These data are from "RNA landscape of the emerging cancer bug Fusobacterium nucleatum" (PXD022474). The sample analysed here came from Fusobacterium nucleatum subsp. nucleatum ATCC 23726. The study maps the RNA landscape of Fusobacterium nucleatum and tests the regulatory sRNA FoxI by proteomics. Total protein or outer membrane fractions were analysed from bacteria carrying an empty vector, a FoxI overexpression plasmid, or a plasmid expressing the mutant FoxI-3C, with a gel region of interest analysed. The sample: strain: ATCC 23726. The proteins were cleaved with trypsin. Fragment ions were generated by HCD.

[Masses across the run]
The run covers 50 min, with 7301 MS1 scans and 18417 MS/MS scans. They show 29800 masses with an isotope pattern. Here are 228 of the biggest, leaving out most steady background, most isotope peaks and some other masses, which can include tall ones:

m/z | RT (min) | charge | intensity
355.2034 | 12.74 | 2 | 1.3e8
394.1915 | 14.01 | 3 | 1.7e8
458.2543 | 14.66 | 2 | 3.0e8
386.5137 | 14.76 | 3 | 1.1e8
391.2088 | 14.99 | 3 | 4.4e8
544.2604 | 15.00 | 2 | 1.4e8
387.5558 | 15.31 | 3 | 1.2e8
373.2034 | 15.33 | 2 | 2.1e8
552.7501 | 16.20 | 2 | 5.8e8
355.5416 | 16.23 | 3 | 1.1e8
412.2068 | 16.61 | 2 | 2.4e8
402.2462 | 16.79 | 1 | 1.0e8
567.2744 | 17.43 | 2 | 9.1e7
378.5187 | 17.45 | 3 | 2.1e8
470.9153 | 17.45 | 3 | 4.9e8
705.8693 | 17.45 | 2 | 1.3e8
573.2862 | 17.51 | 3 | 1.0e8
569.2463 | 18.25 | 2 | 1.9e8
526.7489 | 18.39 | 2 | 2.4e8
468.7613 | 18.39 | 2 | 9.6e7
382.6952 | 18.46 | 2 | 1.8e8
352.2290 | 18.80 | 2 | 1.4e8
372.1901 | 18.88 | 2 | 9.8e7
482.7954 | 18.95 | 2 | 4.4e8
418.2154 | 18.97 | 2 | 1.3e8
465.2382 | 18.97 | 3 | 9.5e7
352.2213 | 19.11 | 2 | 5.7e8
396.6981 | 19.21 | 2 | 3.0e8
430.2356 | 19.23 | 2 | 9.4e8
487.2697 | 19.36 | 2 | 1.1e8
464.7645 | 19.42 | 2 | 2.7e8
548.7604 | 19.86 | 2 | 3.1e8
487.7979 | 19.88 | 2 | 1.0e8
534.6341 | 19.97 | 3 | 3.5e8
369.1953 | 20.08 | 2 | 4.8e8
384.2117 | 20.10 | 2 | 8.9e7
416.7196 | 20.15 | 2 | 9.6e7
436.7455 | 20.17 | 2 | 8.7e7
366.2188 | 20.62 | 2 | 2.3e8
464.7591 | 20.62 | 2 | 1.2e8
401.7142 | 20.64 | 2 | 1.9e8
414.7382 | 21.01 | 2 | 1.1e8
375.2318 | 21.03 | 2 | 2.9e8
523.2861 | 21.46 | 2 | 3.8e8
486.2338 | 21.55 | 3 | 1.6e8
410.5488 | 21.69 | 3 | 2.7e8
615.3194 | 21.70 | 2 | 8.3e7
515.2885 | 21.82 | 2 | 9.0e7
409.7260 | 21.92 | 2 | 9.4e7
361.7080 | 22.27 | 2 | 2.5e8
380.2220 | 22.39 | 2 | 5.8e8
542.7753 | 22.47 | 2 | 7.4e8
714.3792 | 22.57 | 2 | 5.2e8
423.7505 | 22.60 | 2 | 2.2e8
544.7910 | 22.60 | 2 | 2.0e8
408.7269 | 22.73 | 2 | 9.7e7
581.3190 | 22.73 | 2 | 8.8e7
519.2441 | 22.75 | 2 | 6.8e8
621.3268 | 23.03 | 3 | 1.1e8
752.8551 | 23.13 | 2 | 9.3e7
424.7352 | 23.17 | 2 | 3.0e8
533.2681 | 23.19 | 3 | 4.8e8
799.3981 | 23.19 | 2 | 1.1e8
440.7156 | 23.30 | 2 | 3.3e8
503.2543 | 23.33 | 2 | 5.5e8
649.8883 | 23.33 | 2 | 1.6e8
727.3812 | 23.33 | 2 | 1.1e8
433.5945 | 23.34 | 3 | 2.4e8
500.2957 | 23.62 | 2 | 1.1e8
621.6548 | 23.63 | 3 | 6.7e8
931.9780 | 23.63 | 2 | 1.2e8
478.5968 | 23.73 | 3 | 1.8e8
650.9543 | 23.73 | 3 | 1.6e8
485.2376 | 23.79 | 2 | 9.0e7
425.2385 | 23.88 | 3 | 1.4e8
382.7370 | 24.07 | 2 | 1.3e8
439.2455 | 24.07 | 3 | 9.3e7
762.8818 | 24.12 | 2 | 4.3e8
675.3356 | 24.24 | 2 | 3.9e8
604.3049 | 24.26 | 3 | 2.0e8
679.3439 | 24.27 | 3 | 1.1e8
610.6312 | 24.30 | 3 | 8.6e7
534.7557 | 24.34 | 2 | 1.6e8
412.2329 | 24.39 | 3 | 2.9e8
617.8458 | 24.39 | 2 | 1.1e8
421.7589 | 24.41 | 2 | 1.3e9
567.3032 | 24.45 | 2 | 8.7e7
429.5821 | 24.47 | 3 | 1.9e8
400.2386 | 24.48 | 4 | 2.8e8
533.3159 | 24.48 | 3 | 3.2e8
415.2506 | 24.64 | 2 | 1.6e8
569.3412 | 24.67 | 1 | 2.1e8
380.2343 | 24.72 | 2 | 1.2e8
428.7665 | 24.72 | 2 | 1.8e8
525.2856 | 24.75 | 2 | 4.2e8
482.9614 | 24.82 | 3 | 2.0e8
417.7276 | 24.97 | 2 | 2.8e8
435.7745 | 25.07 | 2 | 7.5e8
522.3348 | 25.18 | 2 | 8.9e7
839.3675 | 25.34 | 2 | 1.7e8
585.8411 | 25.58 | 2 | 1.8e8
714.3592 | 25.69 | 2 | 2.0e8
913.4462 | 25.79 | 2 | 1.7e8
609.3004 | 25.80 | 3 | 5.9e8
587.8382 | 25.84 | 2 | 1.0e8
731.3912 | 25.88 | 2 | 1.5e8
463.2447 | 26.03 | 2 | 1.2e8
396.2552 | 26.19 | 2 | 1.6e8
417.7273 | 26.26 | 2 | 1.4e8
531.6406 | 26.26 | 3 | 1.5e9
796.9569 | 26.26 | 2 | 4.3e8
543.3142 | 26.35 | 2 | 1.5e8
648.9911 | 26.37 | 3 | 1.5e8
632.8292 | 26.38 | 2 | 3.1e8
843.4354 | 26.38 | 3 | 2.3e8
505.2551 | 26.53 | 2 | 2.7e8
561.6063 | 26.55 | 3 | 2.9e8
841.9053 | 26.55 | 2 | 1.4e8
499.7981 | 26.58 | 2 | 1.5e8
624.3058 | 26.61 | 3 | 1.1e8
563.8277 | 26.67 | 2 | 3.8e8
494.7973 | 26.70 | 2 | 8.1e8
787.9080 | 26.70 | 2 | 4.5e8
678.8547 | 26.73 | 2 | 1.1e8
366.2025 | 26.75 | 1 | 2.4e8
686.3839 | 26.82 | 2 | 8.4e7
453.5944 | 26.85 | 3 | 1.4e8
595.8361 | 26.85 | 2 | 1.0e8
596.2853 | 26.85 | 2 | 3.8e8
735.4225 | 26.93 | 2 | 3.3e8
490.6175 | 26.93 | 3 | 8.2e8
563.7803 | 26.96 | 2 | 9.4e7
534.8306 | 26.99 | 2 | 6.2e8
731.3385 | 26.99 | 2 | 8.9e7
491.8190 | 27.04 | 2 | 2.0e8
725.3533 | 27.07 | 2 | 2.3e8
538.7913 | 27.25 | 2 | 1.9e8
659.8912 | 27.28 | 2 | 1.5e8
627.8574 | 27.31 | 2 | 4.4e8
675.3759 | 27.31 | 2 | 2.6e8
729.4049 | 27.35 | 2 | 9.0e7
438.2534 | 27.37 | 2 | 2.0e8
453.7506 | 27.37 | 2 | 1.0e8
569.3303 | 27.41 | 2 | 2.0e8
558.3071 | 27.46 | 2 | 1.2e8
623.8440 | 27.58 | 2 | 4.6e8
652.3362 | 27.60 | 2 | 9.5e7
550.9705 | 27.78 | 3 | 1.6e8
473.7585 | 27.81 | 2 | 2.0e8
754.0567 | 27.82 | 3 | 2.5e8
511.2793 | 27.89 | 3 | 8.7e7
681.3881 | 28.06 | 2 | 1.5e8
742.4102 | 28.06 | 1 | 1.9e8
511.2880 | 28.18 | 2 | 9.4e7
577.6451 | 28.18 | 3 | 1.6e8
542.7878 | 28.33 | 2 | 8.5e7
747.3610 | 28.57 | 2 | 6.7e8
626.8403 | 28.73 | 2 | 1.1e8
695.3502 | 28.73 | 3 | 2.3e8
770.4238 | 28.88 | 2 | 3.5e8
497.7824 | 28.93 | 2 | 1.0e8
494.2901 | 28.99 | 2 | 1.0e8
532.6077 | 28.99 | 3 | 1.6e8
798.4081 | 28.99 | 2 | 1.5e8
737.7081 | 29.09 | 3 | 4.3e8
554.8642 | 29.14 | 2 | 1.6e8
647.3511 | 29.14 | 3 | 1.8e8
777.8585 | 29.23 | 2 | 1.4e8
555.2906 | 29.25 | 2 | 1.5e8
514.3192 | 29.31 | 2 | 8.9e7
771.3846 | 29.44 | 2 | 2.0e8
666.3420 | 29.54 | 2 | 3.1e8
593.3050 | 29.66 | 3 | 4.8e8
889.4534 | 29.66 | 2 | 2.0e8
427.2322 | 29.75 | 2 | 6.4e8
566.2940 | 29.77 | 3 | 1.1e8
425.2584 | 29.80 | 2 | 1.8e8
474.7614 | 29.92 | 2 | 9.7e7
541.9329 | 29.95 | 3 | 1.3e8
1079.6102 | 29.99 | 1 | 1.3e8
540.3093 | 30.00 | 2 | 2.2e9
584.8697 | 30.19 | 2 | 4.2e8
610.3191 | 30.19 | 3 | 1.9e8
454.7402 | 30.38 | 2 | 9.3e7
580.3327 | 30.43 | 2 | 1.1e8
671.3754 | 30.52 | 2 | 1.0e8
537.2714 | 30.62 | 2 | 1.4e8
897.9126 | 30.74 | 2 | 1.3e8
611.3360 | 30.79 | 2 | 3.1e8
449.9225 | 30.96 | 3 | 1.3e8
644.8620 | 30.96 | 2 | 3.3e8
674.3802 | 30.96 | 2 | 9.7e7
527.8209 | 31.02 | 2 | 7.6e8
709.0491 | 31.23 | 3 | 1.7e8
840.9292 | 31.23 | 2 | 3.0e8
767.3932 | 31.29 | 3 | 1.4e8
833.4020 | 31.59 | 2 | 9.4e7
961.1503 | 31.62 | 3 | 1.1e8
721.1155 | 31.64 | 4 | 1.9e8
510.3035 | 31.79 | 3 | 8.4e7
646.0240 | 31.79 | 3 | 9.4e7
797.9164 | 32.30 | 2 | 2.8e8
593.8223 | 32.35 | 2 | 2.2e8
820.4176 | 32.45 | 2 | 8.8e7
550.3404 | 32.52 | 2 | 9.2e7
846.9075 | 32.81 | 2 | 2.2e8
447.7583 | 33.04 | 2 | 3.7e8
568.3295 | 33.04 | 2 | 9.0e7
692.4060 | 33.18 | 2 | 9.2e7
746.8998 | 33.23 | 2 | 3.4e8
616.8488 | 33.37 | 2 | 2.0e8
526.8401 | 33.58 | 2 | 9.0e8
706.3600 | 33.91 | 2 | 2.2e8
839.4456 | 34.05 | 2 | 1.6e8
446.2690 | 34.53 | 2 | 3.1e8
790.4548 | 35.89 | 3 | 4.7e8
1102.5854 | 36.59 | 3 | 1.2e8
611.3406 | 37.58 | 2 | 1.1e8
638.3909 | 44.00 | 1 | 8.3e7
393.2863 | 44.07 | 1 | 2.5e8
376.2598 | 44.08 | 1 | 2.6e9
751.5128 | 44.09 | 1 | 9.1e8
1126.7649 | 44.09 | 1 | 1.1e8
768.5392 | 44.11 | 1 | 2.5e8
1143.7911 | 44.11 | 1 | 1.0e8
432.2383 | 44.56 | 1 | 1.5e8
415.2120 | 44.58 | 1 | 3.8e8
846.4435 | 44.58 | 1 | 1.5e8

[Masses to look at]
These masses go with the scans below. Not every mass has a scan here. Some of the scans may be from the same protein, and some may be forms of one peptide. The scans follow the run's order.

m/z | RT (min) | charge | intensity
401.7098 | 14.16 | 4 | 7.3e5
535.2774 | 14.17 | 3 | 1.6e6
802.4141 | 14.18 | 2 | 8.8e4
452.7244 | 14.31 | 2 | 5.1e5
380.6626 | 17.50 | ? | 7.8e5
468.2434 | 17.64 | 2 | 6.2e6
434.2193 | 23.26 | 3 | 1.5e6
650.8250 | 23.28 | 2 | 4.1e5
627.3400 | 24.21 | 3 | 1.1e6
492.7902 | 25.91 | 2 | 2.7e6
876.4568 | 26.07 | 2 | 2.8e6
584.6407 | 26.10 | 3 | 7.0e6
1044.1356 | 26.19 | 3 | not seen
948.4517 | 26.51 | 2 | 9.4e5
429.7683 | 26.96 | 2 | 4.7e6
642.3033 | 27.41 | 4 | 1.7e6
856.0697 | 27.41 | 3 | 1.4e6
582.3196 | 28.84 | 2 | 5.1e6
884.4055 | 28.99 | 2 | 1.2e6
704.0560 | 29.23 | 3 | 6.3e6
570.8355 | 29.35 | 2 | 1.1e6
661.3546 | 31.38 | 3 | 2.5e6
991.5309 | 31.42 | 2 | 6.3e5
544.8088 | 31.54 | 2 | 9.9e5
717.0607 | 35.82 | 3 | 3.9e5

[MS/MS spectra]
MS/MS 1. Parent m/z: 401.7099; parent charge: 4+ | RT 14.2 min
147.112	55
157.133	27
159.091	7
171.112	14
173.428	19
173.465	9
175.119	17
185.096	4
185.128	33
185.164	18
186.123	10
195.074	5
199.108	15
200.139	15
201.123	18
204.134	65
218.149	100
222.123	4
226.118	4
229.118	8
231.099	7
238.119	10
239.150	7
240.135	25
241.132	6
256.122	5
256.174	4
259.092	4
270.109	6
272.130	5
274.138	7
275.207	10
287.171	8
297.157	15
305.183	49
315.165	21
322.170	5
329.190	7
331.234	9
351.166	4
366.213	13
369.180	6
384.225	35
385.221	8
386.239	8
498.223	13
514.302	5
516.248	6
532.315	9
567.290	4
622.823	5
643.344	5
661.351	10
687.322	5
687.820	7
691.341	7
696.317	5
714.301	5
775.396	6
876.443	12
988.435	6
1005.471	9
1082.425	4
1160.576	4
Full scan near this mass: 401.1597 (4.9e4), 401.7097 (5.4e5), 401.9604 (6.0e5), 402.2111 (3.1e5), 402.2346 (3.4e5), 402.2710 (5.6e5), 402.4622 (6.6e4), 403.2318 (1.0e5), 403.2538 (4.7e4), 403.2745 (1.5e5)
What each peak is:
147.112  y1
185.164  a2
275.207  y2
322.170  y5-18^2
386.239  y3-17
514.302  y4-18
532.315  y4
567.290  y9^2
643.344  y5-18
661.351  y5
687.322  y11-18^2
687.820  y11-17^2
775.396  y6
876.443  y7
1005.471  y8
Proposed sequence: IVEEKETNEEQKK
Conf.: 99%

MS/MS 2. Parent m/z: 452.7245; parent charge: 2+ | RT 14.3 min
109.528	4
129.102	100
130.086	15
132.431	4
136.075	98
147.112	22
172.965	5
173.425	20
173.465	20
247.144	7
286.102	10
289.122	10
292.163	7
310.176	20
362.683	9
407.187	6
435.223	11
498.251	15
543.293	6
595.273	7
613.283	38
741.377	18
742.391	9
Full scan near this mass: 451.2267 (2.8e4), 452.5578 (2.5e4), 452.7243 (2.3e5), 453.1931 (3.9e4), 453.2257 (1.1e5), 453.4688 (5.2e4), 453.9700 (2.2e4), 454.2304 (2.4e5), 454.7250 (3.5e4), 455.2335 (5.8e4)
What each peak is:
129.102  y1-18
130.086  y1-17
136.075  immonium Y
147.112  y1
292.163  b2
310.176  y2
362.683  y6-17^2
407.187  b3
498.251  y4
595.273  b5
613.283  y5
741.377  y6
Proposed sequence: YKDSTYK
Conf.: 99%

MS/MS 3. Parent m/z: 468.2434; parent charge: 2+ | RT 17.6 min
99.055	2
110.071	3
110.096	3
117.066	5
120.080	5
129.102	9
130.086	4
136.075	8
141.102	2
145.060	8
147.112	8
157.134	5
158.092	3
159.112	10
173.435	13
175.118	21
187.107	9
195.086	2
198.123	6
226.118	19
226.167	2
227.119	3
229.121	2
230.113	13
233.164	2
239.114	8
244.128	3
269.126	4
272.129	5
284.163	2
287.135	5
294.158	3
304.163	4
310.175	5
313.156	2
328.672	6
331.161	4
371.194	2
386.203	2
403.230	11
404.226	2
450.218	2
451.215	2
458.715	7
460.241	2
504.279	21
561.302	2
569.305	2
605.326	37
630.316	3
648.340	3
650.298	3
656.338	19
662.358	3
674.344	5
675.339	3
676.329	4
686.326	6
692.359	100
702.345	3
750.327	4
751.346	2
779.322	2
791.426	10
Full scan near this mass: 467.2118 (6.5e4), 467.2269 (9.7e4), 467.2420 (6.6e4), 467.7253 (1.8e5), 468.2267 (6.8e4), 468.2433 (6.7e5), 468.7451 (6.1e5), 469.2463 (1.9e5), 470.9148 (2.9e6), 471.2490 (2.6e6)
What each peak is:
117.066  a2
145.060  b2
158.092  y1-17
159.112  SV-28 internal
175.118  y1
187.107  SV internal
226.118  b3-18
229.121  VE internal
244.128  b3
287.135  y2-17
294.158  y5-18^2
304.163  y2
331.161  b4
386.203  y3-17
403.230  y3
504.279  y4
605.326  y5
674.344  y6-18
675.339  y6-17
692.359  y6
791.426  y7
Proposed sequence: GSVSTTVER
Conf.: 99%

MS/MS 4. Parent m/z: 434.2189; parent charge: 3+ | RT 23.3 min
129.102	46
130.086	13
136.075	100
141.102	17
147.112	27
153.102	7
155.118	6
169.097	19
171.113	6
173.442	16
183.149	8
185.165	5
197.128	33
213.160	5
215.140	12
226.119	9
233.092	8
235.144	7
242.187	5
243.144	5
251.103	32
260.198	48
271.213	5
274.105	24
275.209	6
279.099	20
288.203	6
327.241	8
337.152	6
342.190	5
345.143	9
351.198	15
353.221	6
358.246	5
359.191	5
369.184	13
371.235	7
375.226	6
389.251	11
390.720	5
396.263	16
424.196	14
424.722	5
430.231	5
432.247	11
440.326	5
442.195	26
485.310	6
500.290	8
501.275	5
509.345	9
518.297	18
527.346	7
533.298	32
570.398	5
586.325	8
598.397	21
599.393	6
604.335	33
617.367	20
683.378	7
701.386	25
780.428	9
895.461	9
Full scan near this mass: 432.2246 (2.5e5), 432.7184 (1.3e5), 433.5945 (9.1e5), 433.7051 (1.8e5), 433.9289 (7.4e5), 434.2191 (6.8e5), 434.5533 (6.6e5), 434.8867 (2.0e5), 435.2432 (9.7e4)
What each peak is:
129.102  y1-18
130.086  y1-17
136.075  immonium Y
147.112  y1
215.140  a2
275.209  y2
389.251  y3
390.720  y6^2
500.290  y4-18
501.275  y4-17
518.297  y4
617.367  y5
780.428  y6
895.461  y7
Proposed sequence: ELYDYVENKK
Conf.: 99%
Probably mixed in: KVVISAPATGDLK/3 at m/z 433.59, with y2 260.198, b3 327.241, y3 375.226, y4 432.247, b4 440.326, y5 533.298, b6 598.397, y6 604.335, y7 701.386

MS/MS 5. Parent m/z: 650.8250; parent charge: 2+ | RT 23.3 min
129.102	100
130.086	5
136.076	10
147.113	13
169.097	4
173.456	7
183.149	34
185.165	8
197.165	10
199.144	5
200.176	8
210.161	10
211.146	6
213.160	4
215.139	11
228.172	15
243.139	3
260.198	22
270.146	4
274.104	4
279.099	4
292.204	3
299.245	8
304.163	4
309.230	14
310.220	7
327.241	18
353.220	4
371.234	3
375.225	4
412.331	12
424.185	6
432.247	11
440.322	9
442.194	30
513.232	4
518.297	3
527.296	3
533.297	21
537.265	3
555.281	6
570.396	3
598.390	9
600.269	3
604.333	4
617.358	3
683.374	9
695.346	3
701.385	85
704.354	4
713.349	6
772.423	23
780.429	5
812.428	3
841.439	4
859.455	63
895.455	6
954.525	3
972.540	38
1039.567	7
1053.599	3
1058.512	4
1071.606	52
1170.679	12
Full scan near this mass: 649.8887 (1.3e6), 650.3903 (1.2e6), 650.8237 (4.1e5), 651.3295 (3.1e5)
Same neutral mass as scan 4, at another charge and at about the same time. The peaks in common include that scan's y1, y4, y5, y6 and y7.
What each peak is:
129.102  y1-18
130.086  y1-17
136.076  immonium Y
147.113  y1
215.139  a2
243.139  b2
518.297  y4
617.358  y5
780.429  y6
895.455  y7
1058.512  y8
Proposed sequence: ELYDYVENKK
Conf.: 90%
Probably mixed in: KVVISAPATGDLK/2 at m/z 649.89, with b2 228.172, y2 260.198, b3 327.241, y3 375.225, y4 432.247, b4 440.322, y5 533.297, b6 598.390, y6 604.333, y7 701.385, y8 772.423, y9 859.455, y10 972.540, y11 1071.606, y12 1170.679

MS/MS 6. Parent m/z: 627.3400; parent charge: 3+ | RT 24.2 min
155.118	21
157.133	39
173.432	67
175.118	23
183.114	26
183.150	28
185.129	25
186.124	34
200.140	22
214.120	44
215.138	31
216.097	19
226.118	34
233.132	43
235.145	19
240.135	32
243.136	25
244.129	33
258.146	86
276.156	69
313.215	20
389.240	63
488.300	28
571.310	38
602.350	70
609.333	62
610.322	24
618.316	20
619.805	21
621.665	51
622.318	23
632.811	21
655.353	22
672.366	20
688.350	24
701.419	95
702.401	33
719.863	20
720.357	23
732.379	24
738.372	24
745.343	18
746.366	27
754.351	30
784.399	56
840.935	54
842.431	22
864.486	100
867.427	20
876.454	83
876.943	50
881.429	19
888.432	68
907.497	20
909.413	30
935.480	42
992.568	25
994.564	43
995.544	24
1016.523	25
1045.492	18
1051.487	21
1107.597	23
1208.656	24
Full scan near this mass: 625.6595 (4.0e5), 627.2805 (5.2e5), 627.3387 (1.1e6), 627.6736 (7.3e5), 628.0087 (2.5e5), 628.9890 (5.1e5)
What each peak is:
157.133  AI-28 internal
183.114  b2-17
185.129  AI internal
186.124  VN-28 internal
200.140  b2
214.120  VN internal
215.138  IE-28 internal
243.136  IE internal
244.129  DK internal
258.146  y2-18
276.156  y2
389.240  y3
488.300  y4
571.310  b5
602.350  y5
621.665  p-17^3
655.353  y11^2
672.366  b6
688.350  b12-17^2
701.419  y6
719.863  y12^2
784.399  y13^2
840.935  y14^2
864.486  y7
876.454  y15^2
888.432  b8
992.568  y8
1016.523  b9
1107.597  y9
1208.656  y10
Proposed sequence: KAIEETTDKYVNVLEK
Conf.: 99%

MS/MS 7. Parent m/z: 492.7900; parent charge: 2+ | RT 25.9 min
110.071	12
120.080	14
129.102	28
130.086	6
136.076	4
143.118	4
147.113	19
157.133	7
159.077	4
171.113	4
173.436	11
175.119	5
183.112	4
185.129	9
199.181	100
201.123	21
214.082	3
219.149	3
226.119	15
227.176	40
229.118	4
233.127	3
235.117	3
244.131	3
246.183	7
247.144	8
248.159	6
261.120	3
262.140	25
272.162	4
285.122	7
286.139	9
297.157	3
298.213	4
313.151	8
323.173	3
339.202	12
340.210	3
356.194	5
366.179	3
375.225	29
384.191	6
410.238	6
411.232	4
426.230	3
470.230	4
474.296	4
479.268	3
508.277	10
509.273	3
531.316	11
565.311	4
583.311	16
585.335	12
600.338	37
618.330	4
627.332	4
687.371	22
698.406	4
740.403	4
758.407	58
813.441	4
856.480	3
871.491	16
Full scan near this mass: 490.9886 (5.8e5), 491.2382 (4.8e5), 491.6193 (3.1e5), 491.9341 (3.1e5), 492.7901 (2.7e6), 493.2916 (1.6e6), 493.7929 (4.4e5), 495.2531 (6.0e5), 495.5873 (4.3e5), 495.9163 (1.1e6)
What each peak is:
129.102  y1-18
130.086  y1-17
147.113  y1
199.181  a2
226.119  APG internal
227.176  b2
411.232  b8-17^2
740.403  y7-18
758.407  y7
871.491  y8
Proposed sequence: ILEEKAPGK
Conf.: 25%

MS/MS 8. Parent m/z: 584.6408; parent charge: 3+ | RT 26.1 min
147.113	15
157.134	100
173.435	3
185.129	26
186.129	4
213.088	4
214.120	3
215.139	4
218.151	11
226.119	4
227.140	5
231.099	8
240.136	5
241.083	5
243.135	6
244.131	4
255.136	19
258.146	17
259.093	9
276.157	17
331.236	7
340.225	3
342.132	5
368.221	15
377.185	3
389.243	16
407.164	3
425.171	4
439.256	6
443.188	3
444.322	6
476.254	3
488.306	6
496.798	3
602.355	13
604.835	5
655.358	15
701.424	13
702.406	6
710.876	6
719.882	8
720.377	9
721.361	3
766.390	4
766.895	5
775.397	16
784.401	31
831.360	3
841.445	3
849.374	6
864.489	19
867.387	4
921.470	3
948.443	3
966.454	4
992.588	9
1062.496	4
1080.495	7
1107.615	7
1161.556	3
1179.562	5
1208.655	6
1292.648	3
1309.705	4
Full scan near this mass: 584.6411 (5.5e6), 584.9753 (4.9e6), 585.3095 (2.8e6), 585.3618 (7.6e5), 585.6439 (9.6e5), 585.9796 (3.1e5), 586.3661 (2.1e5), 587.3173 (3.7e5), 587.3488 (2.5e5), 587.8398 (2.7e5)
Compared with scan 6, the neutral mass is about 128.10 Da lighter. Shared peaks include that scan's y5, y6, y7, y8, y9, y10, y11^2 and y13^2.
What each peak is:
147.113  y1
157.134  a2
185.129  b2
213.088  ET-18 internal
214.120  VN internal
215.139  IE-28 internal
231.099  ET internal
241.083  EE-18 internal
243.135  IE internal
244.131  DK internal
258.146  y2-18
259.093  EE internal
276.157  y2
377.185  YVN internal
389.243  y3
476.254  YVNV internal
488.306  y4
496.798  y8^2
602.355  y5
604.835  y10^2
655.358  y11^2
701.424  y6
710.876  y12-18^2
719.882  y12^2
775.397  y13-18^2
784.401  y13^2
864.489  y7
992.588  y8
1107.615  y9
1208.655  y10
1309.705  y11
Proposed sequence: AIEETTDKYVNVLEK
Conf.: 99%

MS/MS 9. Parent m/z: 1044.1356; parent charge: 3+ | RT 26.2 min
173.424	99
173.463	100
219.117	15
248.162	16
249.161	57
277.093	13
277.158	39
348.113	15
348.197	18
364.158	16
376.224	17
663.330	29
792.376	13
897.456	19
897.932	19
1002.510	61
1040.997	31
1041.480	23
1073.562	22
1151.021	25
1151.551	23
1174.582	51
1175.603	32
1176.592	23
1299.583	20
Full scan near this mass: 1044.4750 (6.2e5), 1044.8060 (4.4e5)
What each peak is: no ion series assigned
Proposed sequence: unassigned

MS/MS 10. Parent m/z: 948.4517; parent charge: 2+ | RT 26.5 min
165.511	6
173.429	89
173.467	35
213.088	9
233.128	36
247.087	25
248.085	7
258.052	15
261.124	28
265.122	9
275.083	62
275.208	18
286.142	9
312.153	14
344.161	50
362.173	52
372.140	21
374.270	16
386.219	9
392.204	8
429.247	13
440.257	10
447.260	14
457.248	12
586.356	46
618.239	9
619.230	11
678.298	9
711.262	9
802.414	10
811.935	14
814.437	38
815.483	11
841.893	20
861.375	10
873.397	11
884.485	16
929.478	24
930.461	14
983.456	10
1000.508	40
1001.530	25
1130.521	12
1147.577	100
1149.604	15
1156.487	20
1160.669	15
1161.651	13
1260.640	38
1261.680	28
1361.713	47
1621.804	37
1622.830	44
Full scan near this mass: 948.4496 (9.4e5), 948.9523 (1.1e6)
What each peak is:
213.088  PD internal
233.128  PY-28 internal
247.087  a2
258.052  b2-17
261.124  PY internal
275.083  b2
275.208  y2
344.161  PYT-18 internal
362.173  PYT internal
372.140  b3
374.270  y3
586.356  y5
618.239  b5-18
619.230  b5-17
802.414  y14-18^2
814.437  y7
929.478  y8
1000.508  y9
1147.577  y10
1260.640  y11
1361.713  y12
1621.804  y14
Proposed sequence: NC[Carbamidomethyl]PYTIFADNNPDVKK
Conf.: 99%

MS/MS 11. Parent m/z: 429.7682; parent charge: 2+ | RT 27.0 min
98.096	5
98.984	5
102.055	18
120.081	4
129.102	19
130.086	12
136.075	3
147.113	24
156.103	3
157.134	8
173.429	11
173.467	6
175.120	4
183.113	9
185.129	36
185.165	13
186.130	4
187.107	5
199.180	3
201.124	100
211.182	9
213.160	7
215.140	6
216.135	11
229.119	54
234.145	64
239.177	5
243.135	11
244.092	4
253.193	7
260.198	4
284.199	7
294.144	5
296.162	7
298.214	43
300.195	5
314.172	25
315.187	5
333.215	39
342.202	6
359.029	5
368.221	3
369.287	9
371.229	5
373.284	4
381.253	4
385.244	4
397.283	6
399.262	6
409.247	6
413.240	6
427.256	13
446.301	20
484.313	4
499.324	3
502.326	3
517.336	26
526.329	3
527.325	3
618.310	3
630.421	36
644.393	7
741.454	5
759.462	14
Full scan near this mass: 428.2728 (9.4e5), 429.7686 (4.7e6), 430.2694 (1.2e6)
What each peak is:
102.055  immonium E
129.102  y1-18
130.086  y1-17
147.113  y1
157.134  LA-28 internal
185.129  LA internal
185.165  LV-28 internal
186.130  LA internal+i
187.107  VS internal
201.124  a2
213.160  LV internal
215.140  y4-17^2
216.135  y2-18
229.119  b2
234.145  y2
243.135  EL internal
284.199  ALV internal
296.162  ELA-18 internal
298.214  LAL internal
300.195  LVS internal
314.172  ELA internal
333.215  y3
342.202  b3
371.229  y7-18^2
385.244  a4
397.283  LALV internal
413.240  b4
427.256  ELAL internal
446.301  y4
499.324  y5-18
517.336  y5
526.329  b5
630.421  y6
741.454  y7-18
759.462  y7
Proposed sequence: VELALVSK
Conf.: 99%

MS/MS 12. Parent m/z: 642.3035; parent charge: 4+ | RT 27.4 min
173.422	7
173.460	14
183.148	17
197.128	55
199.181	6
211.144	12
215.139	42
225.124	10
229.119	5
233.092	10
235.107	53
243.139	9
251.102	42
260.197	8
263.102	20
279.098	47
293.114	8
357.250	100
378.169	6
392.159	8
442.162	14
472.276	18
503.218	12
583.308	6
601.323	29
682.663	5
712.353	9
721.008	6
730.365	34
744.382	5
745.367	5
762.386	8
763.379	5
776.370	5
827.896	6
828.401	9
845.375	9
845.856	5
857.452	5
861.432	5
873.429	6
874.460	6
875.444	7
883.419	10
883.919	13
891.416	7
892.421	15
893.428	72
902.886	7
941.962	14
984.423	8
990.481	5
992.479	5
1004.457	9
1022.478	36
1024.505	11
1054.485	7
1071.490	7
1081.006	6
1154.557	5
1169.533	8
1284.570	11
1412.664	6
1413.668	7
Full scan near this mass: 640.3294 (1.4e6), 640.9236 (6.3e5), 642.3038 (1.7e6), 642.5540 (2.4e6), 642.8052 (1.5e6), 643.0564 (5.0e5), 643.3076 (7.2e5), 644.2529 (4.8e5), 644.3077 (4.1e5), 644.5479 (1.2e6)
What each peak is:
183.148  PI-28 internal
211.144  PI internal
215.139  a2
225.124  b2-18
229.119  VE internal
235.107  DF-28 internal
243.139  b2
251.102  YD-28 internal
260.197  y2
263.102  DF internal
279.098  YD internal
293.114  EY internal
357.250  y3
378.169  DYV internal
442.162  YDY internal
472.276  y4
503.218  b4-18
583.308  y5-18
601.323  y5
682.663  y16^3
712.353  y6-18
721.008  y17^3
730.365  y6
827.896  y13^2
828.401  y13^2+i
883.419  y14-18^2
883.919  y14-17^2
892.421  y14^2
893.428  y7
941.962  y15^2
1004.457  y8-18
1022.478  y8
1081.006  y17^2
1154.557  b9
1169.533  y9
1284.570  y10
1412.664  y11
1413.668  y11+i
Proposed sequence: ELYDYVENKKDFEYEEDPIK
Conf.: 99%

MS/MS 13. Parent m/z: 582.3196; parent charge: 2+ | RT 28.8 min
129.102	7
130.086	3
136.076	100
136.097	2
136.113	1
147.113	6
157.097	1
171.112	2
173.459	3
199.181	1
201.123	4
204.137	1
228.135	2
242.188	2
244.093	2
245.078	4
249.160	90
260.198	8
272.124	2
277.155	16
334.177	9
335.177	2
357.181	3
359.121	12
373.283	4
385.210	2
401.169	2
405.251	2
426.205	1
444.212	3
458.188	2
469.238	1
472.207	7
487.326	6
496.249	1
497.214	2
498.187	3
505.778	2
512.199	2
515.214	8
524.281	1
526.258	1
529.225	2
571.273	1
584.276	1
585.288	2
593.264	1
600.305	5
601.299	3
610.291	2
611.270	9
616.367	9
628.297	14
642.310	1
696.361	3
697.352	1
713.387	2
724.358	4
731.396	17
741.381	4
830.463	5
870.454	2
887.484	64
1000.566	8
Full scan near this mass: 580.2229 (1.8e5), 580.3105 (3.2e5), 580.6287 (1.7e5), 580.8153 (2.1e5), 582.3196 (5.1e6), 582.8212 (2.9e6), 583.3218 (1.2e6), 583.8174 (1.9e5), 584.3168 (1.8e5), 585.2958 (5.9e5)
What each peak is:
129.102  y1-18
130.086  y1-17
136.076  immonium Y
147.113  y1
157.097  GV internal
171.112  LG internal
228.135  NI internal
242.188  y2-18
244.093  EN internal
245.078  DE internal
249.160  a2
260.198  y2
272.124  GVD internal
277.155  b2
334.177  b3
359.121  DEN internal
373.283  y3
385.210  LGVD internal
401.169  GVDE internal
458.188  VDEN internal
472.207  DENI internal
487.326  y4
616.367  y5
713.387  y6-18
731.396  y6
830.463  y7
870.454  y8-17
887.484  y8
1000.566  y9
Proposed sequence: YLGVDENIIK
Conf.: 99%

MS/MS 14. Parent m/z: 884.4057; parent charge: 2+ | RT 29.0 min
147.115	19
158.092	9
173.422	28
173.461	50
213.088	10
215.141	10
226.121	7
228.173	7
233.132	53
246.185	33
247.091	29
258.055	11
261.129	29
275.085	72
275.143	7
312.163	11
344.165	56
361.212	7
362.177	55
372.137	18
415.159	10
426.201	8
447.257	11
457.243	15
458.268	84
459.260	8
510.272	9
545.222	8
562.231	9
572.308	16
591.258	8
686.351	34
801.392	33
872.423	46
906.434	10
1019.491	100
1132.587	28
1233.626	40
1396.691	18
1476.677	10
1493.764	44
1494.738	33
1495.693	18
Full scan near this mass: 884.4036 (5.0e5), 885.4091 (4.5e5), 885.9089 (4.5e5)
Compared with scan 10, this peptide measures about 128.09 Da lighter. The peaks in common include that scan's b2 and b3. Moved by the same mass: scan 10's y2 to 147.115 (y1 here), y3 to 246.185 (y2 here), y5 to 458.268 (y4 here), y7 to 686.351 (y6 here), y8 to 801.392 (y7 here).
What each peak is:
147.115  y1
213.088  PD internal
215.141  TI internal
228.173  y2-18
233.132  PY-28 internal
246.185  y2
247.091  a2
258.055  b2-17
261.129  PY internal
275.085  b2
344.165  PYT-18 internal
361.212  y3
362.177  PYT internal
372.137  b3
415.159  ADNN internal
426.201  NPDV internal
458.268  y4
572.308  y5
686.351  y6
801.392  y7
872.423  y8
1019.491  y9
1132.587  y10
1233.626  y11
1396.691  y12
1493.764  y13
Proposed sequence: NC[Carbamidomethyl]PYTIFADNNPDVK
Conf.: 99%

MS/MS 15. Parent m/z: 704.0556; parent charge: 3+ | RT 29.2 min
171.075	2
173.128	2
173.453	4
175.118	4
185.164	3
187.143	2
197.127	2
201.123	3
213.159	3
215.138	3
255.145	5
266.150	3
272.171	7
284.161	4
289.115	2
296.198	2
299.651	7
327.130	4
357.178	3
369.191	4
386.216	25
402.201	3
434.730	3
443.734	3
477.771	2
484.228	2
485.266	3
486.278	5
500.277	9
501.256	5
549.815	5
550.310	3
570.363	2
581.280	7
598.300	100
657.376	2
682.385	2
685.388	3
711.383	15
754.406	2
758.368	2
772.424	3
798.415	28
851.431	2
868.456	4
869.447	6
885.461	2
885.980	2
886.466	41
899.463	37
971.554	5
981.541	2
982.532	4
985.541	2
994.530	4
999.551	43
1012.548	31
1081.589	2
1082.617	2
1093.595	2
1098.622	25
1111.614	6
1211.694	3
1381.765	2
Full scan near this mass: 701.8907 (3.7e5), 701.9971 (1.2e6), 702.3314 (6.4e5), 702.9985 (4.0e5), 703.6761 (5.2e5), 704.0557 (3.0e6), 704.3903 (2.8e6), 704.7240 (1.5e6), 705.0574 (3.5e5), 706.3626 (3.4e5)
What each peak is:
173.128  IS-28 internal
175.118  y1
185.164  IV-28 internal
187.143  LT-28 internal
201.123  IS internal
213.159  IV internal
215.138  LT internal
255.145  y2-17
272.171  y2
289.115  SSN internal
299.651  y5^2
327.130  PDN internal
357.178  LNE internal
369.191  y3-17
386.216  y3
402.201  ISSN internal
434.730  b8-18^2
443.734  b8^2
485.266  b4
500.277  b9^2
549.815  b10^2
598.300  y5
685.388  b6
711.383  y6
754.406  b7-18
772.424  b7
798.415  y7
868.456  b8-18
869.447  b8-17
886.466  b8
899.463  y8
971.554  a9
981.541  b9-18
982.532  b9-17
994.530  y9-18
999.551  b9
1012.548  y9
1081.589  b10-17
1093.595  y10-18
1098.622  b10
1111.614  y10
1211.694  b11
1381.765  b13-18
Proposed sequence: KLNEISSNIVLTSIPDNPR
Conf.: 99%

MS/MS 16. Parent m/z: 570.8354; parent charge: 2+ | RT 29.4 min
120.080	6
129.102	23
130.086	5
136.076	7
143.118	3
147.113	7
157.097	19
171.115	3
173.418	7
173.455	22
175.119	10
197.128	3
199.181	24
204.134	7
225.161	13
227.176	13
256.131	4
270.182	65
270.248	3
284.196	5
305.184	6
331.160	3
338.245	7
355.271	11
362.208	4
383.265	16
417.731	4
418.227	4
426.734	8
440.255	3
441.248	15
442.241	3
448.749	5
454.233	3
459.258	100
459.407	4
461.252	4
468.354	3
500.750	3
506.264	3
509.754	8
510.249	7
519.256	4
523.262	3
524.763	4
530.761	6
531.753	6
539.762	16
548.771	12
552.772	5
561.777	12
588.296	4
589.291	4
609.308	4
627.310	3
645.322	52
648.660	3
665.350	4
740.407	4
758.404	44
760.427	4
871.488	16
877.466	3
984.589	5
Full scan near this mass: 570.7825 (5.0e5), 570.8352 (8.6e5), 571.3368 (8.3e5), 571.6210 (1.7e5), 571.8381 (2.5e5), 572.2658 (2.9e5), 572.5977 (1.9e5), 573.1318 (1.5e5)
What each peak is:
129.102  a2
130.086  y1-17
143.118  LG-28 internal
147.113  y1
157.097  b2
171.115  LG internal
199.181  LL-28 internal
204.134  y2
227.176  LL internal
256.131  PGT internal
270.182  b3
284.196  LLG internal
305.184  y3
355.271  a4
362.208  y4
383.265  b4
441.248  y5-18
459.258  y5
588.296  y6
627.310  y7-18
645.322  y7
758.404  y8
871.488  y9
Proposed sequence: GVLLLGEPGTGK
Conf.: 99%

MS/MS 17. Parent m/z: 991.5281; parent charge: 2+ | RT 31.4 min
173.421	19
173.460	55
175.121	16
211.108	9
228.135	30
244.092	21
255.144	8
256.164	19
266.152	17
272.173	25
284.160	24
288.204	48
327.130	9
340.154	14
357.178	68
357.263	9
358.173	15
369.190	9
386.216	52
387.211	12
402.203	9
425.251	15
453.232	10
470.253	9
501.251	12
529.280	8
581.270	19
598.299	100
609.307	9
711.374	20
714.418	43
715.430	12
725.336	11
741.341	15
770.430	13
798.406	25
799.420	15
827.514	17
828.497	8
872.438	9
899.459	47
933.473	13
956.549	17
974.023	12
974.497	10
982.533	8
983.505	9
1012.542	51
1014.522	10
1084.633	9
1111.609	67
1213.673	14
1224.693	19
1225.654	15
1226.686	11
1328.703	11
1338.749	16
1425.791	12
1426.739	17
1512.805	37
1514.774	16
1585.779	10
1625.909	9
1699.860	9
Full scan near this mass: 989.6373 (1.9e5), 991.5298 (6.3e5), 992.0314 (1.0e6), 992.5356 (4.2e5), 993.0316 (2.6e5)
Against scan 15, this peptide measures about 128.10 Da lighter. Recurring here: scan 15's y2, y3, y5, y6, y7, y8, y9 and y10.
What each peak is:
175.121  y1
211.108  b2-17
228.135  b2
244.092  NE internal
255.144  y2-17
272.173  y2
327.130  PDN internal
340.154  b3-17
357.178  b3
369.190  y3-17
386.216  y3
453.232  b4-17
470.253  b4
501.251  y4
581.270  y5-17
598.299  y5
711.374  y6
741.341  b7-17
798.406  y7
899.459  y8
982.533  p-18^2
1012.542  y9
1111.609  y10
1224.693  y11
1338.749  y12
1425.791  y13
1512.805  y14
1625.909  y15
Proposed sequence: LNEISSNIVLTSIPDNPR
Conf.: 99%

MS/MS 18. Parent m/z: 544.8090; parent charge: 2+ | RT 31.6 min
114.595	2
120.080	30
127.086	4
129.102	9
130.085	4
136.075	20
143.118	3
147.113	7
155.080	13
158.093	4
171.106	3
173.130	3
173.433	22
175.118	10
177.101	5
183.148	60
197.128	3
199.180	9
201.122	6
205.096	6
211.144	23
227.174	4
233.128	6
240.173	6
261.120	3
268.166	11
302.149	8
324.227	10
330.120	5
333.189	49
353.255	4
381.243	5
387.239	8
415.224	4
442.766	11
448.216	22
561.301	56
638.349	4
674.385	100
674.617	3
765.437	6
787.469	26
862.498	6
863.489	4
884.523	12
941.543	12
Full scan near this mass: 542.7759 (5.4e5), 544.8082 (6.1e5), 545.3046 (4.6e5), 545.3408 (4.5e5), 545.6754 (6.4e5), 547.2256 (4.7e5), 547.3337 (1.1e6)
What each peak is:
120.080  immonium F
127.086  GP-28 internal
155.080  GP internal
158.093  y1-17
175.118  y1
177.101  a2
183.148  PI-28 internal
199.180  IL-28 internal
205.096  b2
211.144  PI internal
227.174  IL internal
268.166  GPI internal
302.149  b3
324.227  PIL internal
333.189  y3
442.766  y8^2
448.216  y4
561.301  y5
674.385  y6
787.469  y7
884.523  y8
941.543  y9
Proposed sequence: FGPILLDGTR
Conf.: 99%

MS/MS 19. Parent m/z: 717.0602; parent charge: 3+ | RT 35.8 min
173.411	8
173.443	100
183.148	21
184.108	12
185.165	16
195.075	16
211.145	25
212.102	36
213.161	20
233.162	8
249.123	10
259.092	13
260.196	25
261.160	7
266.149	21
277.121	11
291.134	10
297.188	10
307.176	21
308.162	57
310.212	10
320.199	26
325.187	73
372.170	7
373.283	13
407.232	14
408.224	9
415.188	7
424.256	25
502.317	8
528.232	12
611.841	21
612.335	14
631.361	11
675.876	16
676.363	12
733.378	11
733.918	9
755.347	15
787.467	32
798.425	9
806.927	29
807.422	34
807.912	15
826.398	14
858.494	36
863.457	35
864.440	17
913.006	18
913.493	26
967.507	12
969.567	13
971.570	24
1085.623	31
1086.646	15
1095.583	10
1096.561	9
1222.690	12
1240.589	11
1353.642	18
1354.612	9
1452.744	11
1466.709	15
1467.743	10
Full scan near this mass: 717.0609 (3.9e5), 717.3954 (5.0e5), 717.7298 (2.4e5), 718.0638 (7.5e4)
What each peak is:
183.148  PL-28 internal
184.108  a2
185.165  LV-28 internal
195.075  b2-17
211.145  PL internal
212.102  b2
213.161  LV internal
259.092  EE internal
260.196  y2
261.160  IF internal
297.188  a3
307.176  b3-18
308.162  b3-17
310.212  PLV internal
325.187  b3
373.283  y3
407.232  b4-17
424.256  b4
502.317  y4
611.841  y11^2
631.361  y5
675.876  y13^2
733.378  y14^2
787.467  y7
806.927  y15^2
807.422  y15^2+i
858.494  y8
863.457  y16^2
913.006  y17^2
971.570  y9
1085.623  y10
1222.690  y11
Proposed sequence: NPLVIFDGAHNLAGVEELIK
Conf.: 99%

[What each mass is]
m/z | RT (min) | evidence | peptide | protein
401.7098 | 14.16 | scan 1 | IVEEKETNEEQKK | glmU
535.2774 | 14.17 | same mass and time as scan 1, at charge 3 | IVEEKETNEEQKK | glmU
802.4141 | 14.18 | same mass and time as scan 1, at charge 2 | IVEEKETNEEQKK | glmU
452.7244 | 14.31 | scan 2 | YKDSTYK | folC
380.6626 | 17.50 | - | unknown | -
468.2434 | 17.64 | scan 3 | GSVSTTVER | folC
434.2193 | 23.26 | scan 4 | ELYDYVENKK | folC
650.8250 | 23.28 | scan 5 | ELYDYVENKK | folC
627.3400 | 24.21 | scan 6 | KAIEETTDKYVNVLEK | folC
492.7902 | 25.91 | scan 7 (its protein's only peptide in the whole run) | ILEEKAPGK (only a guess) | C4-dicarboxylate ABC transporter substrate-binding protein (A0A2N6TFQ1), if the peptide is right (rests on one peptide)
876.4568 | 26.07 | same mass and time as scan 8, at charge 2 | AIEETTDKYVNVLEK | folC
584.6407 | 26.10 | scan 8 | AIEETTDKYVNVLEK | folC
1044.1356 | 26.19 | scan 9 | unknown | -
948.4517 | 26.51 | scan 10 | NC[Carbamidomethyl]PYTIFADNNPDVKK | folC
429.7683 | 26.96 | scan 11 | VELALVSK | glmU
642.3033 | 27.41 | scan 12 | ELYDYVENKKDFEYEEDPIK | folC
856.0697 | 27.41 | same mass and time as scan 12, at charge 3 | ELYDYVENKKDFEYEEDPIK | folC
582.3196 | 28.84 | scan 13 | YLGVDENIIK | folC
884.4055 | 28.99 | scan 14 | NC[Carbamidomethyl]PYTIFADNNPDVK | folC
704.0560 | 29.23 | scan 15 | KLNEISSNIVLTSIPDNPR | folC
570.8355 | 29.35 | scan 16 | GVLLLGEPGTGK | hflB
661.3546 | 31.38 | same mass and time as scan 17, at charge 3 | LNEISSNIVLTSIPDNPR | folC
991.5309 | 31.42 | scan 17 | LNEISSNIVLTSIPDNPR | folC
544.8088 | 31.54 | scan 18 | FGPILLDGTR | hflB
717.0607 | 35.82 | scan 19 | NPLVIFDGAHNLAGVEELIK | folC

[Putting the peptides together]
- Scans 1 and 11: 2 peptides of Bifunctional protein GlmU (glmU, D5RDF8). These scans cover residues 149-161 and 226-233 of its 446 residues.
- Scans 2, 3, 4, 5, 6, 8, 10, 12, 13, 14, 15, 17 and 19: 12 peptides of Dihydrofolate synthase/folylpolyglutamate synthase (folC, D5RA58). These scans cover residues 55-63, 190-227, 266-275, 293-312, 341-359 and 365-384 of its 415 residues.
- Scans 16 and 18: 2 peptides of ATP-dependent zinc metalloprotease FtsH (hflB, D5RDE4). These scans cover residues 307-318 and 633-642 of its 713 residues.